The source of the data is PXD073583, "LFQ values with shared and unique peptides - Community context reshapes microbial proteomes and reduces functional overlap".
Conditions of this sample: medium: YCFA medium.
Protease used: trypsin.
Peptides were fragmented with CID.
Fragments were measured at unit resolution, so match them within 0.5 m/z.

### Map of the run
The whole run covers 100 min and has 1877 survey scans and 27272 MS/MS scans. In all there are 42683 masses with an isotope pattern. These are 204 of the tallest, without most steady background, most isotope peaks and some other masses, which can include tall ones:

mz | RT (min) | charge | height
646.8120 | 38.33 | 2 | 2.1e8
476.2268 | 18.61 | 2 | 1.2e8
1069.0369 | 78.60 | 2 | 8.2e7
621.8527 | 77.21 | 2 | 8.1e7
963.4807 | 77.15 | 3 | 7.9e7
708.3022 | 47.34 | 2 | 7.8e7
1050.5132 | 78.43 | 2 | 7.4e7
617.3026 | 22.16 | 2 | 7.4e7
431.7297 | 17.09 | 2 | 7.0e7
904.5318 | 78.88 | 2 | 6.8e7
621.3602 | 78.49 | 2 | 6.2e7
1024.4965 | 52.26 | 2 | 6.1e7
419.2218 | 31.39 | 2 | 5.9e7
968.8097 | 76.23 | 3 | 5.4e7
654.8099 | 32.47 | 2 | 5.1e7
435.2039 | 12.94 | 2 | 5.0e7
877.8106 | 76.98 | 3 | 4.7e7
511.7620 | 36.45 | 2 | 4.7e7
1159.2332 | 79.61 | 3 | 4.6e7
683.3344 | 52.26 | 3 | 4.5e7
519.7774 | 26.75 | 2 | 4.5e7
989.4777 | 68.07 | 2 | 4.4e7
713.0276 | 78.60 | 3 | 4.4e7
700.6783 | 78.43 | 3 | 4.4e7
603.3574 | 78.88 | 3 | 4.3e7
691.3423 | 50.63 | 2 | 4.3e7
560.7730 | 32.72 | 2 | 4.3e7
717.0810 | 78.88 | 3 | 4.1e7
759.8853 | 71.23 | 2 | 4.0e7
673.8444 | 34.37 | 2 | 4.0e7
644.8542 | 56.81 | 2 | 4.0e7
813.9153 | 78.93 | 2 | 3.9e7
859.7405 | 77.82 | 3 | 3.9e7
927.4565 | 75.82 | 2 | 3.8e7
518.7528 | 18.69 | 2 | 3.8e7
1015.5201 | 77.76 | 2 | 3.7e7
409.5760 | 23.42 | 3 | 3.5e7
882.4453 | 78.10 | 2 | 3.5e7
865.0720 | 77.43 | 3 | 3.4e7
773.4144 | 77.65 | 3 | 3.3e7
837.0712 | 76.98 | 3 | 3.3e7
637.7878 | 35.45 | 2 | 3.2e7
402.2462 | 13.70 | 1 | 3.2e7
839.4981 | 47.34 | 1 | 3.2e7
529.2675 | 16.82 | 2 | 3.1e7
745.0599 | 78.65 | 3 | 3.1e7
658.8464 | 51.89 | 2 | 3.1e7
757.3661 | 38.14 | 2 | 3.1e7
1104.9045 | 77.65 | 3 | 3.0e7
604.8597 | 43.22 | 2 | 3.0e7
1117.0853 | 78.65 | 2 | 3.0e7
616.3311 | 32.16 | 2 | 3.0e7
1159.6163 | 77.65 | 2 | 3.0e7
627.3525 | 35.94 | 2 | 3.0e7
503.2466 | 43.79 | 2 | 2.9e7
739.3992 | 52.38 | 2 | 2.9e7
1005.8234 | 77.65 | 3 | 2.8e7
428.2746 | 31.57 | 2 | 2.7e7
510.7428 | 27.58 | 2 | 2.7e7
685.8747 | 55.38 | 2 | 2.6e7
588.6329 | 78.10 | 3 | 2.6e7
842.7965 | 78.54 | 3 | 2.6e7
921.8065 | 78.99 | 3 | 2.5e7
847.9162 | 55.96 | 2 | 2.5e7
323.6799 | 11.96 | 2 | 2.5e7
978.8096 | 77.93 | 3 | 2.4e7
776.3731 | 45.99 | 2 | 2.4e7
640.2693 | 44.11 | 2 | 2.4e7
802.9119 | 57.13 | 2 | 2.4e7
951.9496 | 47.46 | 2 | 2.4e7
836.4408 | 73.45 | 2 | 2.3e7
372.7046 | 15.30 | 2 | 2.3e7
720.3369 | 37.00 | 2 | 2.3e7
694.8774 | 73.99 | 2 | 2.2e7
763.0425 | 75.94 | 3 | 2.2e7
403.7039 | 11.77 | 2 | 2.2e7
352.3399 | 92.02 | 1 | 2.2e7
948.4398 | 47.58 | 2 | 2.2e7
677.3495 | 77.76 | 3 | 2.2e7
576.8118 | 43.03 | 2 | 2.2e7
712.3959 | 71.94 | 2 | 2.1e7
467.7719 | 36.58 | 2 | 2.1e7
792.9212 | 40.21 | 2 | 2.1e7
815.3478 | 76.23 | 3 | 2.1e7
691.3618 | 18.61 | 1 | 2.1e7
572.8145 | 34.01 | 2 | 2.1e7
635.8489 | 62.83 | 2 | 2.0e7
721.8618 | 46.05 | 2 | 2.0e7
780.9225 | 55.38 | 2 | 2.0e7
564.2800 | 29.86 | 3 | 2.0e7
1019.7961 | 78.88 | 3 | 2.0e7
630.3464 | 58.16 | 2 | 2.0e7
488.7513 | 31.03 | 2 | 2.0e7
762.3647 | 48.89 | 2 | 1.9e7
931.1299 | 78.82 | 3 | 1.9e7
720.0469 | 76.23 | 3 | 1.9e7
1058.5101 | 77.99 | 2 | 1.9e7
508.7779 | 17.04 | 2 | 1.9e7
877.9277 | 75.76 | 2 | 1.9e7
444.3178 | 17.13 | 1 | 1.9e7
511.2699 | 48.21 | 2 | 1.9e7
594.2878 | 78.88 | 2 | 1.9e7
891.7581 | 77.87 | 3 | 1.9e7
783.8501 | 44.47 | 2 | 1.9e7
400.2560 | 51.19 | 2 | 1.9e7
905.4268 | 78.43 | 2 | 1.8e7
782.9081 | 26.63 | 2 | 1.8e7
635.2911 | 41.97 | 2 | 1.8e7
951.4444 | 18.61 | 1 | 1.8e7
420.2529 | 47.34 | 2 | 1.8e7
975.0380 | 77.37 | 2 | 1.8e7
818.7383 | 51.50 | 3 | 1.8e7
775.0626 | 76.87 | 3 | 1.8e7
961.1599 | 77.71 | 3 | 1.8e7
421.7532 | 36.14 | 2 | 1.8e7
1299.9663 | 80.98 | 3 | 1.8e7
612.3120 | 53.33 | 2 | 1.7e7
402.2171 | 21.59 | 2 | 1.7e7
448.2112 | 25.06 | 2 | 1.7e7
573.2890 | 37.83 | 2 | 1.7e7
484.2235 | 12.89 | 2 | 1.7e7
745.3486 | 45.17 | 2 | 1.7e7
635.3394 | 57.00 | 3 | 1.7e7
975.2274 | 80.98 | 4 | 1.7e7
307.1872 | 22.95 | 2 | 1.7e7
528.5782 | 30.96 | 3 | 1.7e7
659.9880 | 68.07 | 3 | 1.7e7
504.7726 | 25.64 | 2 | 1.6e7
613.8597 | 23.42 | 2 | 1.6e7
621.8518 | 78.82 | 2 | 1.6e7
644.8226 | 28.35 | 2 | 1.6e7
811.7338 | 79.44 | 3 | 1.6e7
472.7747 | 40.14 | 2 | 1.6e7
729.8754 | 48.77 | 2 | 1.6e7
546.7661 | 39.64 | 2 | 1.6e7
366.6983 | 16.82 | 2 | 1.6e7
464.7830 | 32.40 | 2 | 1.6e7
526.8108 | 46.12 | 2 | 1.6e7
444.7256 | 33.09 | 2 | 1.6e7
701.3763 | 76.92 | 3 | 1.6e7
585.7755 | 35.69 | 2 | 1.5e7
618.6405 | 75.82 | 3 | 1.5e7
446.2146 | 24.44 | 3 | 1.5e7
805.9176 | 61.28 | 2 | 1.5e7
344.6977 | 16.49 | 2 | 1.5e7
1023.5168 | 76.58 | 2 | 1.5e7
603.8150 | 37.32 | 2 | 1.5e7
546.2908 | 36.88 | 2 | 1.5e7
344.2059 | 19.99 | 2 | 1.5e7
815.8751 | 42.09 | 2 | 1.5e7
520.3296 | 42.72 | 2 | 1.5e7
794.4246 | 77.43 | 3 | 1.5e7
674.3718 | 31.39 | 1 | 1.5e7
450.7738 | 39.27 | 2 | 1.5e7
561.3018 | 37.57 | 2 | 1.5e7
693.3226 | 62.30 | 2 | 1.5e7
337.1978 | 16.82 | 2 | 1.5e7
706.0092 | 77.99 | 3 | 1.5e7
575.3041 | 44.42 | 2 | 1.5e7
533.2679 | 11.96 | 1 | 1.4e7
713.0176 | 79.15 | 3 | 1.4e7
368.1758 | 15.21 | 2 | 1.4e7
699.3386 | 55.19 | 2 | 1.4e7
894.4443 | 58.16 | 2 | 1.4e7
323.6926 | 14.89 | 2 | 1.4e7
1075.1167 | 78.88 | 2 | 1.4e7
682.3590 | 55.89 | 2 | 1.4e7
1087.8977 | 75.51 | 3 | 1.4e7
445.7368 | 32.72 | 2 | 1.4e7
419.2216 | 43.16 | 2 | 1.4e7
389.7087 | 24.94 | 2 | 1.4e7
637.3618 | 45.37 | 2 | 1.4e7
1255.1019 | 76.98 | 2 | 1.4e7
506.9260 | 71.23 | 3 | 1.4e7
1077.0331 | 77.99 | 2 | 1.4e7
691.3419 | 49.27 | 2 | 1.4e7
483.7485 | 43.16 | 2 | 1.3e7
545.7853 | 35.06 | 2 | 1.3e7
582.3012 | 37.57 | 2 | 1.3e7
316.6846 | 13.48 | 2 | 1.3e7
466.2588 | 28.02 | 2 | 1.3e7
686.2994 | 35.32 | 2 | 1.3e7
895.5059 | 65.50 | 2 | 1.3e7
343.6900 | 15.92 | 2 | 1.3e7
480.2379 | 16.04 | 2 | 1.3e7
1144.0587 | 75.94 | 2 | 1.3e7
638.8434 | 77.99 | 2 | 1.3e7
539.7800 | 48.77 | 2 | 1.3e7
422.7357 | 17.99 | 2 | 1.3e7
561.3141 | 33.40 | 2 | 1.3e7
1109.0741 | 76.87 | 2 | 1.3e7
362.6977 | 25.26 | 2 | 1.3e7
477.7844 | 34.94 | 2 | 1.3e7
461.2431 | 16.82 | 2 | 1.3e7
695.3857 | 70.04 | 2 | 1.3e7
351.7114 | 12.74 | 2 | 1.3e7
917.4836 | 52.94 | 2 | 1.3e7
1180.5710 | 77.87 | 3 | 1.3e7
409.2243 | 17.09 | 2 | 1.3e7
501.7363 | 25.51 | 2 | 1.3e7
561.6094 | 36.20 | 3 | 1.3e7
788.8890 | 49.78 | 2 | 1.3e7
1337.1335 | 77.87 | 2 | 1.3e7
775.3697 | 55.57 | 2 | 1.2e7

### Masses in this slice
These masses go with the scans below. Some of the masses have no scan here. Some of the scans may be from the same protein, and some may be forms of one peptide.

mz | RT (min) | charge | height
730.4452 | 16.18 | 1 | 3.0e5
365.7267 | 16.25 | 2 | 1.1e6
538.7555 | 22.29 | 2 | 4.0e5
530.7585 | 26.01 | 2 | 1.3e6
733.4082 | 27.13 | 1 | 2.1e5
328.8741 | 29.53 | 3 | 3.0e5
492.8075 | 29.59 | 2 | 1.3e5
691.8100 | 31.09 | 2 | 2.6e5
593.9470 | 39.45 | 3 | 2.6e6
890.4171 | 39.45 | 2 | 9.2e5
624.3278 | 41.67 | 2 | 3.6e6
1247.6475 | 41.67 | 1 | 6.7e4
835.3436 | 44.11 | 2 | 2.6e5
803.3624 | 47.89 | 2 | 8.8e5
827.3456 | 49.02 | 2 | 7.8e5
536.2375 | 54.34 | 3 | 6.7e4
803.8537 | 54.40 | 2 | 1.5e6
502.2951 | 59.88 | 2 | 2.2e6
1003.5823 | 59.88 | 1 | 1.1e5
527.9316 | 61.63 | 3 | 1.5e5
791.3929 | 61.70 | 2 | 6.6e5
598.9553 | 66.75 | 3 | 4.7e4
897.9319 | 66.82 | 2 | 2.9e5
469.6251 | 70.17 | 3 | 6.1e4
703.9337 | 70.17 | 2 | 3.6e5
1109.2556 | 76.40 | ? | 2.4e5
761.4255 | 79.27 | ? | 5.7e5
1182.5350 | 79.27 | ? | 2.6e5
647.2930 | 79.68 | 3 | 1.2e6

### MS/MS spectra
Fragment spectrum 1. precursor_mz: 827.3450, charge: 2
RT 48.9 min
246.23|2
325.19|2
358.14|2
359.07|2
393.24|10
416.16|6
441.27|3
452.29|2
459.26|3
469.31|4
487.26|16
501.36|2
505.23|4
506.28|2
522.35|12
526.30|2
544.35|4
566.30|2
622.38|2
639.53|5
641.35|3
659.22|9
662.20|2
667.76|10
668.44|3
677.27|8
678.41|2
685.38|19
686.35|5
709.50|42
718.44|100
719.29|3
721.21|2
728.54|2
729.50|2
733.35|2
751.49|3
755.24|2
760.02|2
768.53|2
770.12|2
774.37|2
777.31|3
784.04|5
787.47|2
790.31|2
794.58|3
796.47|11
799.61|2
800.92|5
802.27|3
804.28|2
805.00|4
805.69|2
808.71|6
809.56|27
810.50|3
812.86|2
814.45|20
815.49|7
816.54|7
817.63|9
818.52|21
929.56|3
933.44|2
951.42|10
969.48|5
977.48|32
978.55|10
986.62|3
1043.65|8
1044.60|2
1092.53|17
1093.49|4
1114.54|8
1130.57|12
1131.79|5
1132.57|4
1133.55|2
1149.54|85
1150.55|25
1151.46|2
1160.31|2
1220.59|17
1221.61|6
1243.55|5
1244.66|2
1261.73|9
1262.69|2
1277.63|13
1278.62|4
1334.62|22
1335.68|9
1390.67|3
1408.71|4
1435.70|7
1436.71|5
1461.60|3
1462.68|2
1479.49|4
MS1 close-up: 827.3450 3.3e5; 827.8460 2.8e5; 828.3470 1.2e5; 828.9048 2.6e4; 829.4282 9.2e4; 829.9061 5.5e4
Putative peptide: SMTGGAGDYEYEFAR, 99%
Source protein: Elongation factor G (SAMN02745229_02341, A0A1M5ZJ88, Butyrivibrio fibrisolvens)
Peak identities: 246.23 -> y2; 393.24 -> y3; 522.35 -> y4; 685.38 -> y5; 814.45 -> y6; 977.48 -> y7; 1092.53 -> y8; 1149.54 -> y9; 1220.59 -> y10; 1277.63 -> y11; 1334.62 -> y12; 667.76 -> y12++; 1435.70 -> y13; 718.44 -> y13++; 784.04 -> y14++; 505.23 -> b6; 677.27 -> b8; 969.48 -> b10; 1408.71 -> b13; 1479.49 -> b14; 796.47 -> y6-H2O; 709.50 -> y13-H2O++; 416.16 -> b5-H2O; 487.26 -> b6-H2O; 544.35 -> b7-H2O; 659.22 -> b8-H2O; 951.42 -> b10-H2O; 1114.54 -> b11-H2O; 1243.55 -> b12-H2O; 1390.67 -> b13-H2O; 1461.60 -> b14-H2O; 818.52 -> p-H2O++; 506.28 -> b6 isotope; 678.41 -> b8 isotope; 686.35 -> y5 isotope; 815.49 -> y6 isotope; 978.55 -> y7 isotope; 1093.49 -> y8 isotope; 1150.55 -> y9 isotope; 1221.61 -> y10 isotope; 1244.66 -> b12-H2O isotope; 1278.62 -> y11 isotope; 1335.68 -> y12 isotope; 1436.71 -> y13 isotope; 1462.68 -> b14-H2O isotope

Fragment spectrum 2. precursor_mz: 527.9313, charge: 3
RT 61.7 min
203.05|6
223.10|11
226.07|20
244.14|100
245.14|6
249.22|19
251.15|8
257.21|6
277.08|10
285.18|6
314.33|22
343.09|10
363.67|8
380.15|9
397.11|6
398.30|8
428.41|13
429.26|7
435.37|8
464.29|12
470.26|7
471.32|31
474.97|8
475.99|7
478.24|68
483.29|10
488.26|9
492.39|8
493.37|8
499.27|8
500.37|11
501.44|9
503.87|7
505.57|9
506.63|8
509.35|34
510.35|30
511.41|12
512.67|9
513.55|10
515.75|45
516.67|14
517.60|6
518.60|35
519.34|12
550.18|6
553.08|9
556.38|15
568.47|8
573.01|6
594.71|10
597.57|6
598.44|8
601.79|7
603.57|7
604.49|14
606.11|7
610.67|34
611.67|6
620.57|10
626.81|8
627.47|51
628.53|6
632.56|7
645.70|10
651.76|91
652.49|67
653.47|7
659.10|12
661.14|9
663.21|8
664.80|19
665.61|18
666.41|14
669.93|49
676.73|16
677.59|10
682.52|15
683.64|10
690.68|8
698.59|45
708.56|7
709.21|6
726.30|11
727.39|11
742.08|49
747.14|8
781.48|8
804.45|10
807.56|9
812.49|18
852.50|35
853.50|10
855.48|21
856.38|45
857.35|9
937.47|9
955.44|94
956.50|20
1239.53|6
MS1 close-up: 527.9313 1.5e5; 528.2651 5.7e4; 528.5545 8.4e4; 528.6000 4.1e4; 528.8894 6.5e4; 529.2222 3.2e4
Putative peptide: SYEFAEEVVGGAVPK, 99%
Source protein: Elongation factor G (SAMN02745229_02341, A0A1M5ZJ88, Butyrivibrio fibrisolvens)
Peak identities: 244.14 -> y2; 471.32 -> y5; 627.47 -> y7; 314.33 -> y7++; 363.67 -> y8++; 855.48 -> y9; 428.41 -> y9++; 601.79 -> y12++; 251.15 -> b2; 380.15 -> b3; 727.39 -> b6; 856.38 -> b7; 955.44 -> b8; 478.24 -> b8++; 556.38 -> b10++; 1239.53 -> b12; 620.57 -> b12++; 669.93 -> b13++; 937.47 -> b8-H2O; 223.10 -> a2; 499.27 -> a4; 628.53 -> y7 isotope; 857.35 -> b7 isotope; 956.50 -> b8 isotope

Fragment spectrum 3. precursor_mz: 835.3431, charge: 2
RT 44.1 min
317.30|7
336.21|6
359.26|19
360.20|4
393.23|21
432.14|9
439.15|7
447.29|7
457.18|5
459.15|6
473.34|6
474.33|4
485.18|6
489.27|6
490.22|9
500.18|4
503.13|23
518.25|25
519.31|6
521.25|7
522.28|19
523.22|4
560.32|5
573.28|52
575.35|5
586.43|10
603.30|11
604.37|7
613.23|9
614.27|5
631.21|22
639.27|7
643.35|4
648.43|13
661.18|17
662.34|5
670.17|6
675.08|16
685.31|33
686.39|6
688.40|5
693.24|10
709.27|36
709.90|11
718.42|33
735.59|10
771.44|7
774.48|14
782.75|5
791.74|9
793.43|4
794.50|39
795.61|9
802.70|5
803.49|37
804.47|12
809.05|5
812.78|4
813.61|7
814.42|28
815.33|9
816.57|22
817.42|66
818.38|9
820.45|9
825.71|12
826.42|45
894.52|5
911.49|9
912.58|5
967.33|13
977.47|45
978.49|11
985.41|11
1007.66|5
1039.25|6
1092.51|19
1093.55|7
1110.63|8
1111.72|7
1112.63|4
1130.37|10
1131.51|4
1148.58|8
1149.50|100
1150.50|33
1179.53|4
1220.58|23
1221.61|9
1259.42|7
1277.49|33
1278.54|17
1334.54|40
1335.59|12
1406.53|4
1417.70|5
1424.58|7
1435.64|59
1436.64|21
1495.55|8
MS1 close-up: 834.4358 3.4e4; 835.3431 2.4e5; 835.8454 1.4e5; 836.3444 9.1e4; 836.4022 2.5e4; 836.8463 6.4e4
Relative to scan 1, the neutral mass is about 16.00 Da heavier. Recurring here: scan 1's y6, y7, y8, y9, y10, y12, y13 and y13++. Moved by the same mass: scan 1's b6 to 521.25, b8 to 693.24, b10 to 985.41, b13 to 1424.58, b14 to 1495.55.
Putative peptide: SM(ox)TGGAGDYEYEFAR, 99%
Source protein: Elongation factor G (SAMN02745229_02341, A0A1M5ZJ88, Butyrivibrio fibrisolvens)
Peak identities: 522.28 -> y4; 685.31 -> y5; 814.42 -> y6; 977.47 -> y7; 489.27 -> y7++; 1092.51 -> y8; 1149.50 -> y9; 575.35 -> y9++; 1220.58 -> y10; 639.27 -> y11++; 1334.54 -> y12; 1435.64 -> y13; 718.42 -> y13++; 336.21 -> b3; 521.25 -> b6; 693.24 -> b8; 985.41 -> b10; 1148.58 -> b11; 1424.58 -> b13; 1495.55 -> b14; 1417.70 -> y13-H2O; 432.14 -> b5-H2O; 503.13 -> b6-H2O; 560.32 -> b7-H2O; 967.33 -> b10-H2O; 1130.37 -> b11-H2O; 1406.53 -> b13-H2O; 393.23 -> y3 or b4; 1277.49 -> y11 or b12; 826.42 -> p-H2O++; 523.22 -> y4 isotope; 686.39 -> y5 isotope; 815.33 -> y6 isotope; 978.49 -> y7 isotope; 1093.55 -> y8 isotope; 1150.50 -> y9 isotope; 1221.61 -> y10 isotope; 1335.59 -> y12 isotope; 1436.64 -> y13 isotope

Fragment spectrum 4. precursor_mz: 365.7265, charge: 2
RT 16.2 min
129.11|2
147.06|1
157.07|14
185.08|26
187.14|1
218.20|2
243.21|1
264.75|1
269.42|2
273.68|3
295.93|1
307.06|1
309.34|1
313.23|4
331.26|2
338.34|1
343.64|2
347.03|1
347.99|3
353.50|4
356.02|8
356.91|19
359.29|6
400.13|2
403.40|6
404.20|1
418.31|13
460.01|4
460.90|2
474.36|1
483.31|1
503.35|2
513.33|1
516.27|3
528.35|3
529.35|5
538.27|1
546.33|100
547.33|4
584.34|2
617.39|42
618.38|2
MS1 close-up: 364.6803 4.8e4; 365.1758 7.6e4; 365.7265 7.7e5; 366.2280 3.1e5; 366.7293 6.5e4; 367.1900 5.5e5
Putative peptide: IAQSLAK, 99%
Source protein: Elongation factor G (SAMN02745229_02341, A0A1M5ZJ88, Butyrivibrio fibrisolvens)
Peak identities: 218.20 -> y2; 418.31 -> y4; 546.33 -> y5; 273.68 -> y5++; 617.39 -> y6; 185.08 -> b2; 528.35 -> y5-H2O; 529.35 -> y5-NH3; 157.07 -> a2; 356.91 -> p-H2O++; 547.33 -> y5 isotope; 618.38 -> y6 isotope

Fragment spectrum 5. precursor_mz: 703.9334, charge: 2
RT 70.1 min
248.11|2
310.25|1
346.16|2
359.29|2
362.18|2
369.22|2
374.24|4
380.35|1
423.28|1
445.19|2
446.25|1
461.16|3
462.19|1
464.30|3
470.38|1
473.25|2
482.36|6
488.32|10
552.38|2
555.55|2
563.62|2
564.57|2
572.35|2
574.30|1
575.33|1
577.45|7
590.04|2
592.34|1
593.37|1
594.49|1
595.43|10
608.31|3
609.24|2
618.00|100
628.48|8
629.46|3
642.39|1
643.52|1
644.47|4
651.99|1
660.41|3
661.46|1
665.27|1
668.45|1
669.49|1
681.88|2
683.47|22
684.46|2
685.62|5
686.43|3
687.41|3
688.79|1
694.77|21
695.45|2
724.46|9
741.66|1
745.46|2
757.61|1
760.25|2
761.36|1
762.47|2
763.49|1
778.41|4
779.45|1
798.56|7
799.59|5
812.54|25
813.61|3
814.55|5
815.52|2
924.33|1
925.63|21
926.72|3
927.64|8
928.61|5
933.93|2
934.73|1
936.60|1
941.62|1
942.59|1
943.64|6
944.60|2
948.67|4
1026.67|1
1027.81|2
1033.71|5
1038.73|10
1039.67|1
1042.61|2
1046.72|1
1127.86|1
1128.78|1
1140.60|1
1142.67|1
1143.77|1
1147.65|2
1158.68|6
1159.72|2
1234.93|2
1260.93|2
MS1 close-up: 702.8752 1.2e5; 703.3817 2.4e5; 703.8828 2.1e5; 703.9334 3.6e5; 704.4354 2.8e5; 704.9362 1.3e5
Putative peptide: ATPVLLEPIVNLK, 99%
Source protein: Elongation factor G (SAMN02745229_02341, A0A1M5ZJ88, Butyrivibrio fibrisolvens)
Peak identities: 374.24 -> y3; 683.47 -> y6; 812.54 -> y7; 925.63 -> y8; 1038.73 -> y9; 1234.93 -> y11; 618.00 -> y11++; 482.36 -> b5; 595.43 -> b6; 724.46 -> b7; 1033.71 -> b10; 1260.93 -> b12; 464.30 -> b5-H2O; 577.45 -> b6-H2O; 694.77 -> p-H2O++; 684.46 -> y6 isotope; 813.61 -> y7 isotope; 926.72 -> y8 isotope; 1039.67 -> y9 isotope

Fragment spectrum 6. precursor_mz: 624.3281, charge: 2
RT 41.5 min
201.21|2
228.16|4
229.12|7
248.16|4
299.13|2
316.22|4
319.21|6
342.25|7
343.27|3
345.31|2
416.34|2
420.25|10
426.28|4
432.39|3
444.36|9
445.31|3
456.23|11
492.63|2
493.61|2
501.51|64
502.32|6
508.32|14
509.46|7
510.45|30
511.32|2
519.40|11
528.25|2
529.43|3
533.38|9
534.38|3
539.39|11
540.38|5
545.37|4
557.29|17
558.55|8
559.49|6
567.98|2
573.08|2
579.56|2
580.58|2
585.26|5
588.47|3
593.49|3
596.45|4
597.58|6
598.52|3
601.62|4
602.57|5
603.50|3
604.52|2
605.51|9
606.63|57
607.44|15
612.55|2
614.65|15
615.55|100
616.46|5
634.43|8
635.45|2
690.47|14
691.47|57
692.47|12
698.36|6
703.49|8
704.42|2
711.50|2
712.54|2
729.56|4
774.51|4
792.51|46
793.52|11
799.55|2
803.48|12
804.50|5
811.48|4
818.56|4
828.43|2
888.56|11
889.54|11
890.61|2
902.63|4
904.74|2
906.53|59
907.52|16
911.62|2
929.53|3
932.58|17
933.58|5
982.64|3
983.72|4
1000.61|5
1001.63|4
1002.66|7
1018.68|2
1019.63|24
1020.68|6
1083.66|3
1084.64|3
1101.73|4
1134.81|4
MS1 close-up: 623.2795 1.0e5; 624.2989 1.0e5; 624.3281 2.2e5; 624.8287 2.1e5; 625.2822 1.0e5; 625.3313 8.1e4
Putative peptide: LDINTGDSLATK, 99%
Source protein: Elongation factor G (SAMN02745229_02341, A0A1M5ZJ88, Butyrivibrio fibrisolvens)
Peak identities: 248.16 -> y2; 319.21 -> y3; 432.39 -> y4; 519.40 -> y5; 634.43 -> y6; 691.47 -> y7; 792.51 -> y8; 906.53 -> y9; 1019.63 -> y10; 510.45 -> y10++; 229.12 -> b2; 342.25 -> b3; 456.23 -> b4; 557.29 -> b5; 729.56 -> b7; 929.53 -> b9; 1000.61 -> b10; 1101.73 -> b11; 774.51 -> y8-H2O; 888.56 -> y9-H2O; 539.39 -> b5-H2O; 596.45 -> b6-H2O; 711.50 -> b7-H2O; 911.62 -> b9-H2O; 982.64 -> b10-H2O; 1083.66 -> b11-H2O; 201.21 -> a2; 529.43 -> a5; 615.55 -> p-H2O++; 635.45 -> y6 isotope; 692.47 -> y7 isotope; 793.52 -> y8 isotope; 907.52 -> y9 isotope; 1020.68 -> y10 isotope

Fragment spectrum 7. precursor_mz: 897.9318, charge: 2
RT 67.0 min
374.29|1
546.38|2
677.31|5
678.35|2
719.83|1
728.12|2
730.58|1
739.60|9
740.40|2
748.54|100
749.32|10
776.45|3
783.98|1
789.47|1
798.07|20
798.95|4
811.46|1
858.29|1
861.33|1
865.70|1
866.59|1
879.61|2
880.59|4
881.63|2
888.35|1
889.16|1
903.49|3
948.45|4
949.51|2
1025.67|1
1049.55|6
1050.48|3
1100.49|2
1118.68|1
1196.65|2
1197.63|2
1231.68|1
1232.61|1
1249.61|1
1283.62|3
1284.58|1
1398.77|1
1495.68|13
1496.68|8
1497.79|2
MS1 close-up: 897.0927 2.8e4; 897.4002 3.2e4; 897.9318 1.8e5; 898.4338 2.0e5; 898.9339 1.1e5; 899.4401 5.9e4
Putative peptide: VTVPDSFTGDVMGDLNK, 99%
Source protein: Elongation factor G (SAMN02745229_02341, A0A1M5ZJ88, Butyrivibrio fibrisolvens)
Peak identities: 374.29 -> y3; 546.38 -> y5; 677.31 -> y6; 776.45 -> y7; 948.45 -> y9; 1049.55 -> y10; 1196.65 -> y11; 1283.62 -> y12; 1495.68 -> y14; 748.54 -> y14++; 798.07 -> y15++; 1249.61 -> b12; 739.60 -> y14-H2O++; 678.35 -> y6 isotope; 949.51 -> y9 isotope; 1050.48 -> y10 isotope; 1197.63 -> y11 isotope; 1284.58 -> y12 isotope; 1496.68 -> y14 isotope

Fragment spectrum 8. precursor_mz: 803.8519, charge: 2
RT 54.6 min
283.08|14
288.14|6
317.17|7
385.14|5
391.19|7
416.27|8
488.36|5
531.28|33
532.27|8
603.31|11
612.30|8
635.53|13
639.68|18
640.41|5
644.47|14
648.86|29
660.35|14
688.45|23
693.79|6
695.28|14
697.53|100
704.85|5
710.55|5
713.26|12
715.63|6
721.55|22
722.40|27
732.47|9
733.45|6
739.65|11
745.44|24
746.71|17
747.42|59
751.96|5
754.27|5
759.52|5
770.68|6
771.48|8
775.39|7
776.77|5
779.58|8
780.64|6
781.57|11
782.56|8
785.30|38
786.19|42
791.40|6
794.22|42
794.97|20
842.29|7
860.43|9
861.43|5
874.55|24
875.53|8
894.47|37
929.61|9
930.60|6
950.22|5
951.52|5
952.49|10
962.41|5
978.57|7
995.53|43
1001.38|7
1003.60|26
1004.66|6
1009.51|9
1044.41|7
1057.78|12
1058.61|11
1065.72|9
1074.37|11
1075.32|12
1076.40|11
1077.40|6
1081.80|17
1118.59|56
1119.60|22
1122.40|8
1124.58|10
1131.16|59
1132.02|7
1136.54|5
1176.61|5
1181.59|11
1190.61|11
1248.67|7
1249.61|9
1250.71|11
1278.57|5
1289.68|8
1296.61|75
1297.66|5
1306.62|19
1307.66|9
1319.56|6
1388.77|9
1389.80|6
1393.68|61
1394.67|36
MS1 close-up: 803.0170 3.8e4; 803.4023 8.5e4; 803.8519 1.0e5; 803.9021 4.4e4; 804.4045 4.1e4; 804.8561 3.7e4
Putative peptide: YFN(deam)GETFSENEIR, 99%
Source protein: Elongation factor G (SAMN02745229_02341, A0A1M5ZJ88, Butyrivibrio fibrisolvens)
Peak identities: 288.14 -> y2; 531.28 -> y4; 660.35 -> y5; 747.42 -> y6; 894.47 -> y7; 995.53 -> y8; 1124.58 -> y9; 1181.59 -> y10; 1296.61 -> y11; 648.86 -> y11++; 722.40 -> y12++; 612.30 -> b5; 713.26 -> b6; 860.43 -> b7; 1190.61 -> b10; 1319.56 -> b11; 978.57 -> y8-NH3; 1278.57 -> y11-H2O; 695.28 -> b6-H2O; 842.29 -> b7-H2O; 532.27 -> y4 isotope; 861.43 -> b7 isotope; 1297.66 -> y11 isotope

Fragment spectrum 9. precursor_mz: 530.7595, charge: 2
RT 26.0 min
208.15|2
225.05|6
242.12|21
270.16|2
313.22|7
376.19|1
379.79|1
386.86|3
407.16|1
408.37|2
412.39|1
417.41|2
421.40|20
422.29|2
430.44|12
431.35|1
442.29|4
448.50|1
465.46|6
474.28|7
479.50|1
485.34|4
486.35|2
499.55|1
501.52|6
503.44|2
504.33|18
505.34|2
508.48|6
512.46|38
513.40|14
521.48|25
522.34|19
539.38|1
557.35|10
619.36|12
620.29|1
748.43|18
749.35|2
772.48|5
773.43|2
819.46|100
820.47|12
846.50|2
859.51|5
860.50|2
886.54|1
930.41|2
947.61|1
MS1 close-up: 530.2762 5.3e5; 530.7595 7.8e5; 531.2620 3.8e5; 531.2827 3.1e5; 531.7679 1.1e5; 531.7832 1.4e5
Putative peptide: LQAEDPTMR, 99%
Source protein: Elongation factor G (SAMN02745229_02341, A0A1M5ZJ88, Butyrivibrio fibrisolvens)
Peak identities: 504.33 -> y4; 619.36 -> y5; 748.43 -> y6; 819.46 -> y7; 474.28 -> y8++; 242.12 -> b2; 313.22 -> b3; 442.29 -> b4; 557.35 -> b5; 465.46 -> y8-H2O++; 225.05 -> b2-NH3; 505.34 -> y4 isotope; 620.29 -> y5 isotope; 749.35 -> y6 isotope; 820.47 -> y7 isotope

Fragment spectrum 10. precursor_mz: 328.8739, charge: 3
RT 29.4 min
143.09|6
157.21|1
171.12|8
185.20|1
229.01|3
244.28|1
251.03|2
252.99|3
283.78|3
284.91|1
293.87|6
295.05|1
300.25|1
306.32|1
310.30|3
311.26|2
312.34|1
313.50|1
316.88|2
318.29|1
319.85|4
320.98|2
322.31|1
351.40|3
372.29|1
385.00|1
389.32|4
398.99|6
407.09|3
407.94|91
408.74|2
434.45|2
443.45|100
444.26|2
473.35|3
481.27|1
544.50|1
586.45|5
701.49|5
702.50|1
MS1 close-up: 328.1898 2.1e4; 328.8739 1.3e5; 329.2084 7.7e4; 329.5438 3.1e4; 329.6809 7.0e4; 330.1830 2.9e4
Putative peptide: VAIDLTKPK, 99%
Source protein: Elongation factor G (SAMN02745229_02341, A0A1M5ZJ88, Butyrivibrio fibrisolvens)
Peak identities: 473.35 -> y4; 586.45 -> y5; 293.87 -> y5++; 701.49 -> y6; 351.40 -> y6++; 407.94 -> y7++; 443.45 -> y8++; 171.12 -> b2; 702.50 -> y6 isotope

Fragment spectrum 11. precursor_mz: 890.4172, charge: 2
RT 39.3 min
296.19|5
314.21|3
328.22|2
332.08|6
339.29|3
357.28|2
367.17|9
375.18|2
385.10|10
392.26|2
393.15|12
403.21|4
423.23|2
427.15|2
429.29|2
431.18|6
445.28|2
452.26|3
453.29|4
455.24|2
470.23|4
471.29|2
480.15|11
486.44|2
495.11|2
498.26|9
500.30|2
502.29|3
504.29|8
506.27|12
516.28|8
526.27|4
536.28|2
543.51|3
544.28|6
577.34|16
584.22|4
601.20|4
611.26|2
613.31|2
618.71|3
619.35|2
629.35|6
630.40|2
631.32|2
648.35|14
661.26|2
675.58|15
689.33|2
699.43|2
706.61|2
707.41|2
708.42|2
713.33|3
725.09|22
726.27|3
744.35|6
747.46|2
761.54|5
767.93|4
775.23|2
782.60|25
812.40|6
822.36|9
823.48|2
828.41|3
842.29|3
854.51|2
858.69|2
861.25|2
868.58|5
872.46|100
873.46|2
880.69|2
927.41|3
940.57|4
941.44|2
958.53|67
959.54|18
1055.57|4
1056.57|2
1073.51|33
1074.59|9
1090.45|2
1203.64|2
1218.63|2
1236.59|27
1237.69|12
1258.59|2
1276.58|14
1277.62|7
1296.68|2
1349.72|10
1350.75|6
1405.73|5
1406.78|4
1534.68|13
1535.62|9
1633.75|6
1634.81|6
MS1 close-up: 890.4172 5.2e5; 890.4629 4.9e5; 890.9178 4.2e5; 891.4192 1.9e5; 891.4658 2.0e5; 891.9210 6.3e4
Putative peptide: TDDVLYDPNKDEEVK, 99%
Source protein: Elongation factor G (SAMN02745229_02341, A0A1M5ZJ88, Butyrivibrio fibrisolvens)
Peak identities: 504.29 -> y4; 619.35 -> y5; 747.46 -> y6; 958.53 -> y8; 480.15 -> y8++; 1073.51 -> y9; 1236.59 -> y10; 1349.72 -> y11; 675.58 -> y11++; 725.09 -> y12++; 782.60 -> y13++; 332.08 -> b3; 431.18 -> b4; 544.28 -> b5; 707.41 -> b6; 822.36 -> b7; 1276.58 -> b11; 1405.73 -> b12; 1534.68 -> b13; 1633.75 -> b14; 357.28 -> y3-H2O; 940.57 -> y8-H2O; 1055.57 -> y9-H2O; 1218.63 -> y10-H2O; 314.21 -> b3-H2O; 526.27 -> b5-H2O; 689.33 -> b6-H2O; 1258.59 -> b11-H2O; 403.21 -> a4; 516.28 -> a5; 823.48 -> b7 isotope; 959.54 -> y8 isotope; 1074.59 -> y9 isotope; 1237.69 -> y10 isotope; 1277.62 -> b11 isotope; 1350.75 -> y11 isotope; 1406.78 -> b12 isotope; 1535.62 -> b13 isotope; 1634.81 -> b14 isotope

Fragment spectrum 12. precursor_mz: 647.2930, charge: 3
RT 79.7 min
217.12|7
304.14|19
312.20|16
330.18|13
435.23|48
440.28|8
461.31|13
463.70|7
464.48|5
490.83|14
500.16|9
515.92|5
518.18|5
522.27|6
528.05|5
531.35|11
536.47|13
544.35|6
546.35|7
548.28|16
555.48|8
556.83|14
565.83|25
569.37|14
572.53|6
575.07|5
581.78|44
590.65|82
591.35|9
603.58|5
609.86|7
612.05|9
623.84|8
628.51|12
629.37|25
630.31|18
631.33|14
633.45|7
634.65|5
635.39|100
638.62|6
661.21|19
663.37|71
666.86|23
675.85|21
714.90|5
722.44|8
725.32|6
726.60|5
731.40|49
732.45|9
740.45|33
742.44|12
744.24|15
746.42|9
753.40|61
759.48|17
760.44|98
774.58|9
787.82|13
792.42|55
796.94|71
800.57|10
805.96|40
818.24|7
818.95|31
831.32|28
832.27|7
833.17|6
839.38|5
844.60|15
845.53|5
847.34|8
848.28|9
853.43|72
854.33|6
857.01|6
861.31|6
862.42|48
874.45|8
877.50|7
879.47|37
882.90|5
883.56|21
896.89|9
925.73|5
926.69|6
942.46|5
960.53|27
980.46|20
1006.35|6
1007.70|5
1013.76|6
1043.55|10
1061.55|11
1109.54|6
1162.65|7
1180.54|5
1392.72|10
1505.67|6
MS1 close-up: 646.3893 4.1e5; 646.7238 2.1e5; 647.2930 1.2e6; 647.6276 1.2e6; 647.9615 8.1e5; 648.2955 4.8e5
Putative peptide: DTLMEAVAETSEDLMER, 99%
Source protein: Elongation factor G (SAMN02745229_02341, A0A1M5ZJ88, Butyrivibrio fibrisolvens)
Peak identities: 304.14 -> y2; 435.23 -> y3; 548.28 -> y4; 663.37 -> y5; 792.42 -> y6; 879.47 -> y7; 440.28 -> y7++; 980.46 -> y8; 490.83 -> y8++; 1109.54 -> y9; 555.48 -> y9++; 1180.54 -> y10; 590.65 -> y10++; 675.85 -> y12++; 740.45 -> y13++; 805.96 -> y14++; 862.42 -> y15++; 217.12 -> b2; 330.18 -> b3; 461.31 -> b4; 661.21 -> b6; 760.44 -> b7; 831.32 -> b8; 960.53 -> b9; 1061.55 -> b10; 575.07 -> b11++; 1392.72 -> b13; 1505.67 -> b14; 753.40 -> b14++; 818.95 -> b15++; 883.56 -> b16++; 581.78 -> y10-H2O++; 666.86 -> y12-H2O++; 731.40 -> y13-H2O++; 796.94 -> y14-H2O++; 853.43 -> y15-H2O++; 312.20 -> b3-H2O; 742.44 -> b7-H2O; 942.46 -> b9-H2O; 1043.55 -> b10-H2O; 522.27 -> b10-H2O++; 565.83 -> b11-H2O++; 874.45 -> b16-H2O++; 531.35 -> b10++ or y4-NH3; 832.27 -> b8 isotope

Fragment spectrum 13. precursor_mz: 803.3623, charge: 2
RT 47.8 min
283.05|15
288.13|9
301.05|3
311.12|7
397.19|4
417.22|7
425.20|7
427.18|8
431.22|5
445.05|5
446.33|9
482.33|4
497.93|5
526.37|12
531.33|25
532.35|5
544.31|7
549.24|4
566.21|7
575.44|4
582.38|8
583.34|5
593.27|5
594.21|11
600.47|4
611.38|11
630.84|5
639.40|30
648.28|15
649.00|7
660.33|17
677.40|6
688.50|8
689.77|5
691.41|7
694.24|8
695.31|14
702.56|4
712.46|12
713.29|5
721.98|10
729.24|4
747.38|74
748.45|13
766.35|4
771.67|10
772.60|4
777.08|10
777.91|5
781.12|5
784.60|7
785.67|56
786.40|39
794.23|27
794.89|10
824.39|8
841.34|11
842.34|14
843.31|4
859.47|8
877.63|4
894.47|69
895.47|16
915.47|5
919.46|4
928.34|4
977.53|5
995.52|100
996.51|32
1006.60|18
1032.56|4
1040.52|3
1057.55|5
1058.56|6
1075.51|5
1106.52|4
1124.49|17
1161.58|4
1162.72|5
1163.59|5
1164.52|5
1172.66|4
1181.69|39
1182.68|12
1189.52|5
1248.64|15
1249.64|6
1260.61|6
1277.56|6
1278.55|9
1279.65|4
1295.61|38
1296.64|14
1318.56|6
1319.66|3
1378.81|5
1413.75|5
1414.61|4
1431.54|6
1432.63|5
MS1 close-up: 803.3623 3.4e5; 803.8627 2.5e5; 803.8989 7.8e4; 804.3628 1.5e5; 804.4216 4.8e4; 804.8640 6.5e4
Relative to scan 8, this peptide measures about 0.98 Da lighter. The peaks in common include scan 8's y4, y5, y6, y7, y8, y9, y10 and y12++.
Putative peptide: YFNGETFSENEIR, 99%
Source protein: Elongation factor G (SAMN02745229_02341, A0A1M5ZJ88, Butyrivibrio fibrisolvens)
Peak identities: 288.13 -> y2; 417.22 -> y3; 531.33 -> y4; 660.33 -> y5; 747.38 -> y6; 894.47 -> y7; 995.52 -> y8; 1124.49 -> y9; 1181.69 -> y10; 1295.61 -> y11; 648.28 -> y11++; 721.98 -> y12++; 311.12 -> b2; 425.20 -> b3; 482.33 -> b4; 611.38 -> b5; 712.46 -> b6; 859.47 -> b7; 1075.51 -> b9; 1189.52 -> b10; 1318.56 -> b11; 1431.54 -> b12; 977.53 -> y8-H2O; 1106.52 -> y9-H2O; 1163.59 -> y10-H2O; 582.38 -> y10-H2O++; 1277.56 -> y11-H2O; 1278.55 -> y11-NH3; 639.40 -> y11-H2O++; 593.27 -> b5-H2O; 594.21 -> b5-NH3; 694.24 -> b6-H2O; 695.31 -> b6-NH3; 841.34 -> b7-H2O; 842.34 -> b7-NH3; 928.34 -> b8-H2O; 1057.55 -> b9-H2O; 283.05 -> a2; 397.19 -> a3; 794.23 -> p-H2O++; 532.35 -> y4 isotope; 713.29 -> b6 isotope; 748.45 -> y6 isotope; 843.31 -> b7-NH3 isotope; 895.47 -> y7 isotope; 996.51 -> y8 isotope; 1182.68 -> y10 isotope; 1279.65 -> y11-NH3 isotope; 1296.64 -> y11 isotope; 1319.66 -> b11 isotope; 1432.63 -> b12 isotope

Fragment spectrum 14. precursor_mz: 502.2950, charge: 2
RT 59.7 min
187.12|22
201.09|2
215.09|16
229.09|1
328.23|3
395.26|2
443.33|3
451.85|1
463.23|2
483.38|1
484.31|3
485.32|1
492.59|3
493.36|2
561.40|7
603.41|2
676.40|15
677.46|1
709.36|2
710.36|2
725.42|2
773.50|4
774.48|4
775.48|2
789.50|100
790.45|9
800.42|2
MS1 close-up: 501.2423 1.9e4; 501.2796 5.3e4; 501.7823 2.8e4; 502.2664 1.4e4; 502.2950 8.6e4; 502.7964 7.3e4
Putative peptide: TIIDPFIGK, 99%
Source protein: Elongation factor G (SAMN02745229_02341, A0A1M5ZJ88, Butyrivibrio fibrisolvens)
Peak identities: 561.40 -> y5; 676.40 -> y6; 789.50 -> y7; 395.26 -> y7++; 215.09 -> b2; 328.23 -> b3; 443.33 -> b4; 187.12 -> a2 or y2-NH3; 677.46 -> y6 isotope; 790.45 -> y7 isotope

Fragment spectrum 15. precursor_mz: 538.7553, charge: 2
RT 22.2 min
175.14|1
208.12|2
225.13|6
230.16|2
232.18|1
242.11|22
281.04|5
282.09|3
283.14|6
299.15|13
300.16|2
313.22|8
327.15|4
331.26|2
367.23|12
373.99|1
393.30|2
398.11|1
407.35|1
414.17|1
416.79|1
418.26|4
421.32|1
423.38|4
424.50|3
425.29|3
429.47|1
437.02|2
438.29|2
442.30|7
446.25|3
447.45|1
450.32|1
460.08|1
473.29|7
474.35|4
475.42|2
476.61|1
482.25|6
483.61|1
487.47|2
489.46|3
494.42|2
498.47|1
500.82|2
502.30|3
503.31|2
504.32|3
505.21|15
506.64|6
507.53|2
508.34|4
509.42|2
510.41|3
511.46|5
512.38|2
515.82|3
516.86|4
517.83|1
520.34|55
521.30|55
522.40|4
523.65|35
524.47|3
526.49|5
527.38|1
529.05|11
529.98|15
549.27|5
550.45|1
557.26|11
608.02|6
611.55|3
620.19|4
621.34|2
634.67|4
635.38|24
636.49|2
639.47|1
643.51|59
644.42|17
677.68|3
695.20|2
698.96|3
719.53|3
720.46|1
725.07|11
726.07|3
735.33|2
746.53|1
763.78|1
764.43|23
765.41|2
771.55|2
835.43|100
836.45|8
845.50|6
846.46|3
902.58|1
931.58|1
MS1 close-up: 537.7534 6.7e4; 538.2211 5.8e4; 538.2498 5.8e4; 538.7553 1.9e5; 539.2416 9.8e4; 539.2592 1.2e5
Compared with scan 9, this peptide measures about 15.99 Da heavier. Shared peaks include that scan's b2, b3, b4 and b5. Shifted by that mass, divided by the ion's charge: scan 9's y4 to 520.34, y5 to 635.38, y6 to 764.43, y7 to 835.43, y8++ to 482.25.
Putative peptide: LQAEDPTM(ox)R, 99%
Source protein: Elongation factor G (SAMN02745229_02341, A0A1M5ZJ88, Butyrivibrio fibrisolvens)
Peak identities: 423.38 -> y3; 520.34 -> y4; 635.38 -> y5; 764.43 -> y6; 835.43 -> y7; 418.26 -> y7++; 482.25 -> y8++; 242.11 -> b2; 313.22 -> b3; 442.30 -> b4; 557.26 -> b5; 502.30 -> y4-H2O; 225.13 -> b2-NH3; 425.29 -> b4-NH3; 529.98 -> p-H2O++; 765.41 -> y6 isotope; 836.45 -> y7 isotope

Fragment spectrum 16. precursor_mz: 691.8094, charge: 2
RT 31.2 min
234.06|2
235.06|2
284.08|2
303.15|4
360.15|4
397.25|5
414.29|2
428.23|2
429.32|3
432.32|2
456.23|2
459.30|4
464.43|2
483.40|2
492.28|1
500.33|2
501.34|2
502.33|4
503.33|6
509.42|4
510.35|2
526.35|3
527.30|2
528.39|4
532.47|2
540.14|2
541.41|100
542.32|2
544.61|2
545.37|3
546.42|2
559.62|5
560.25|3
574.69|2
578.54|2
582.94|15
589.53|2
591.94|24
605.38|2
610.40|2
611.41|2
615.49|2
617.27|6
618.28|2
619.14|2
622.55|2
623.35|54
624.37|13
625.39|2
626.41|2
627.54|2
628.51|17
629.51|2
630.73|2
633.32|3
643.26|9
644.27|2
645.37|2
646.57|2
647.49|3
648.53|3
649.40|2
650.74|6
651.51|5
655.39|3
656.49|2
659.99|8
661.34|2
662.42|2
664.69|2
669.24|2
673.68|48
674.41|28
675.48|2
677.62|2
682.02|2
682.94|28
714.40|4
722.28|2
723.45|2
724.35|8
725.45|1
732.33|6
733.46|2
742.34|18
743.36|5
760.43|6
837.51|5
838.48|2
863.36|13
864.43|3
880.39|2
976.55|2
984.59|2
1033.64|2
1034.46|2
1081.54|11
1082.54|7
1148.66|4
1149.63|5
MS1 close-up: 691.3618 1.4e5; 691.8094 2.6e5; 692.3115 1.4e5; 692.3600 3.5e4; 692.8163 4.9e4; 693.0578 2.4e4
Putative peptide: EATPM(ox)DVPEYSK, 99%
Source protein: Elongation factor G (SAMN02745229_02341, A0A1M5ZJ88, Butyrivibrio fibrisolvens)
Peak identities: 397.25 -> y3; 526.35 -> y4; 623.35 -> y5; 837.51 -> y7; 1081.54 -> y9; 541.41 -> y9++; 591.94 -> y10++; 760.43 -> b7; 1149.63 -> b10; 509.42 -> y4-NH3; 582.94 -> y10-H2O++; 528.39 -> b5-H2O; 643.26 -> b6-H2O; 742.34 -> b7-H2O; 633.32 -> a6; 682.94 -> p-H2O++; 624.37 -> y5 isotope; 644.27 -> b6-H2O isotope; 743.36 -> b7-H2O isotope; 838.48 -> y7 isotope; 1082.54 -> y9 isotope

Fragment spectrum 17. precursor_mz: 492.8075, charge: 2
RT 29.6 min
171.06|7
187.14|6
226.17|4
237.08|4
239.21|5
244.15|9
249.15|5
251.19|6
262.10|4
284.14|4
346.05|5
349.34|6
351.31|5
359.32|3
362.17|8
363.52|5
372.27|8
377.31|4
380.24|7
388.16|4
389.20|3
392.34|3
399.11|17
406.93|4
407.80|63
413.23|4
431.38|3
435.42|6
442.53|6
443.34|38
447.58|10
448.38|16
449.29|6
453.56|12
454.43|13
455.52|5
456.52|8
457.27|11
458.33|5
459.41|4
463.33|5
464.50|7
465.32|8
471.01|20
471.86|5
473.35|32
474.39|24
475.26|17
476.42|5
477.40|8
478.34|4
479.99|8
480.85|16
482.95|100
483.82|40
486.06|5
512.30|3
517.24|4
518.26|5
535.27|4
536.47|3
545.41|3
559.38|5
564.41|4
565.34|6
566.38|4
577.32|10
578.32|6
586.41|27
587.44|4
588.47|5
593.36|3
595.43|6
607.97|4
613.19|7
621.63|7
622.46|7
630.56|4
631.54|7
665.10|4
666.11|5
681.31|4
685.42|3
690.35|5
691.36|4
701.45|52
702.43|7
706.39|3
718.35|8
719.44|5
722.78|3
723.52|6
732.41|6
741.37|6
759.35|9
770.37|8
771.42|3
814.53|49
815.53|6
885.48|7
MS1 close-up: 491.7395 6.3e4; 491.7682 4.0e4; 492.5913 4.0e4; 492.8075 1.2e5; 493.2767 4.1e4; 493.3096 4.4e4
Same neutral mass as scan 10, in a different charge state and at about the same time. The peaks in common include scan 10's b2, y4, y5, y6, y7++ and y8++.
Putative peptide: VAIDLTKPK, 99%
Source protein: Elongation factor G (SAMN02745229_02341, A0A1M5ZJ88, Butyrivibrio fibrisolvens)
Peak identities: 244.15 -> y2; 372.27 -> y3; 473.35 -> y4; 586.41 -> y5; 701.45 -> y6; 814.53 -> y7; 407.80 -> y7++; 885.48 -> y8; 443.34 -> y8++; 171.06 -> b2; 284.14 -> b3; 512.30 -> b5; 741.37 -> b7; 226.17 -> y2-H2O; 595.43 -> b6-H2O; 723.52 -> b7-H2O; 399.11 -> b4 or y7-H2O++; 587.44 -> y5 isotope; 702.43 -> y6 isotope; 815.53 -> y7 isotope

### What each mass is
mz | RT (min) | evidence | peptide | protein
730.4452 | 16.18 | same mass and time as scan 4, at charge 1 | IAQSLAK | Elongation factor G (A0A1M5ZJ88)
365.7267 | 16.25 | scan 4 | IAQSLAK | Elongation factor G (A0A1M5ZJ88)
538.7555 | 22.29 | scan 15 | LQAEDPTM(ox)R | Elongation factor G (A0A1M5ZJ88)
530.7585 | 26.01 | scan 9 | LQAEDPTMR | Elongation factor G (A0A1M5ZJ88)
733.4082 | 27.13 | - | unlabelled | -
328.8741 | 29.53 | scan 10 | VAIDLTKPK | Elongation factor G (A0A1M5ZJ88)
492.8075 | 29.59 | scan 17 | VAIDLTKPK | Elongation factor G (A0A1M5ZJ88)
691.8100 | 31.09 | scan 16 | EATPM(ox)DVPEYSK | Elongation factor G (A0A1M5ZJ88)
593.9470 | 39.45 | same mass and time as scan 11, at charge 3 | TDDVLYDPNKDEEVK | Elongation factor G (A0A1M5ZJ88)
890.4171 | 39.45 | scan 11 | TDDVLYDPNKDEEVK | Elongation factor G (A0A1M5ZJ88)
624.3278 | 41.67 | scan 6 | LDINTGDSLATK | Elongation factor G (A0A1M5ZJ88)
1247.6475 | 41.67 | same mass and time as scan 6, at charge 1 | LDINTGDSLATK | Elongation factor G (A0A1M5ZJ88)
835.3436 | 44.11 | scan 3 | SM(ox)TGGAGDYEYEFAR | Elongation factor G (A0A1M5ZJ88)
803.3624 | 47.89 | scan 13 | YFNGETFSENEIR | Elongation factor G (A0A1M5ZJ88)
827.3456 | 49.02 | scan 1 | SMTGGAGDYEYEFAR | Elongation factor G (A0A1M5ZJ88)
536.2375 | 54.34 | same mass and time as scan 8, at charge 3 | YFN(deam)GETFSENEIR | Elongation factor G (A0A1M5ZJ88)
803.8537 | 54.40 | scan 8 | YFN(deam)GETFSENEIR | Elongation factor G (A0A1M5ZJ88)
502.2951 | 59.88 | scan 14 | TIIDPFIGK | Elongation factor G (A0A1M5ZJ88)
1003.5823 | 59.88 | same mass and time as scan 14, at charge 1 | TIIDPFIGK | Elongation factor G (A0A1M5ZJ88)
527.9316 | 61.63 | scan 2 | SYEFAEEVVGGAVPK | Elongation factor G (A0A1M5ZJ88)
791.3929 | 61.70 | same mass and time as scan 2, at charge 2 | SYEFAEEVVGGAVPK | Elongation factor G (A0A1M5ZJ88)
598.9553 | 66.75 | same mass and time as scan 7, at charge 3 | VTVPDSFTGDVMGDLNK | Elongation factor G (A0A1M5ZJ88)
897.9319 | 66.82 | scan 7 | VTVPDSFTGDVMGDLNK | Elongation factor G (A0A1M5ZJ88)
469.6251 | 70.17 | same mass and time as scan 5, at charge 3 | ATPVLLEPIVNLK | Elongation factor G (A0A1M5ZJ88)
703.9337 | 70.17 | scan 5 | ATPVLLEPIVNLK | Elongation factor G (A0A1M5ZJ88)
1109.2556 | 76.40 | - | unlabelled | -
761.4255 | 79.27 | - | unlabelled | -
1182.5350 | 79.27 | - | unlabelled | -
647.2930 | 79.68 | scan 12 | DTLMEAVAETSEDLMER | Elongation factor G (A0A1M5ZJ88)

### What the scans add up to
- Scans 1, 2, 3, 4, 5, 6, 7, 8, 9, 10, 11, 12, 13, 14, 15, 16 and 17: 13 peptides of Elongation factor G (SAMN02745229_02341, A0A1M5ZJ88, Butyrivibrio fibrisolvens). These scans cover residues 189-200, 208-237, 310-318, 331-345, 374-385, 416-431, 464-472, 515-529, 590-619 and 655-669 of its 697 residues.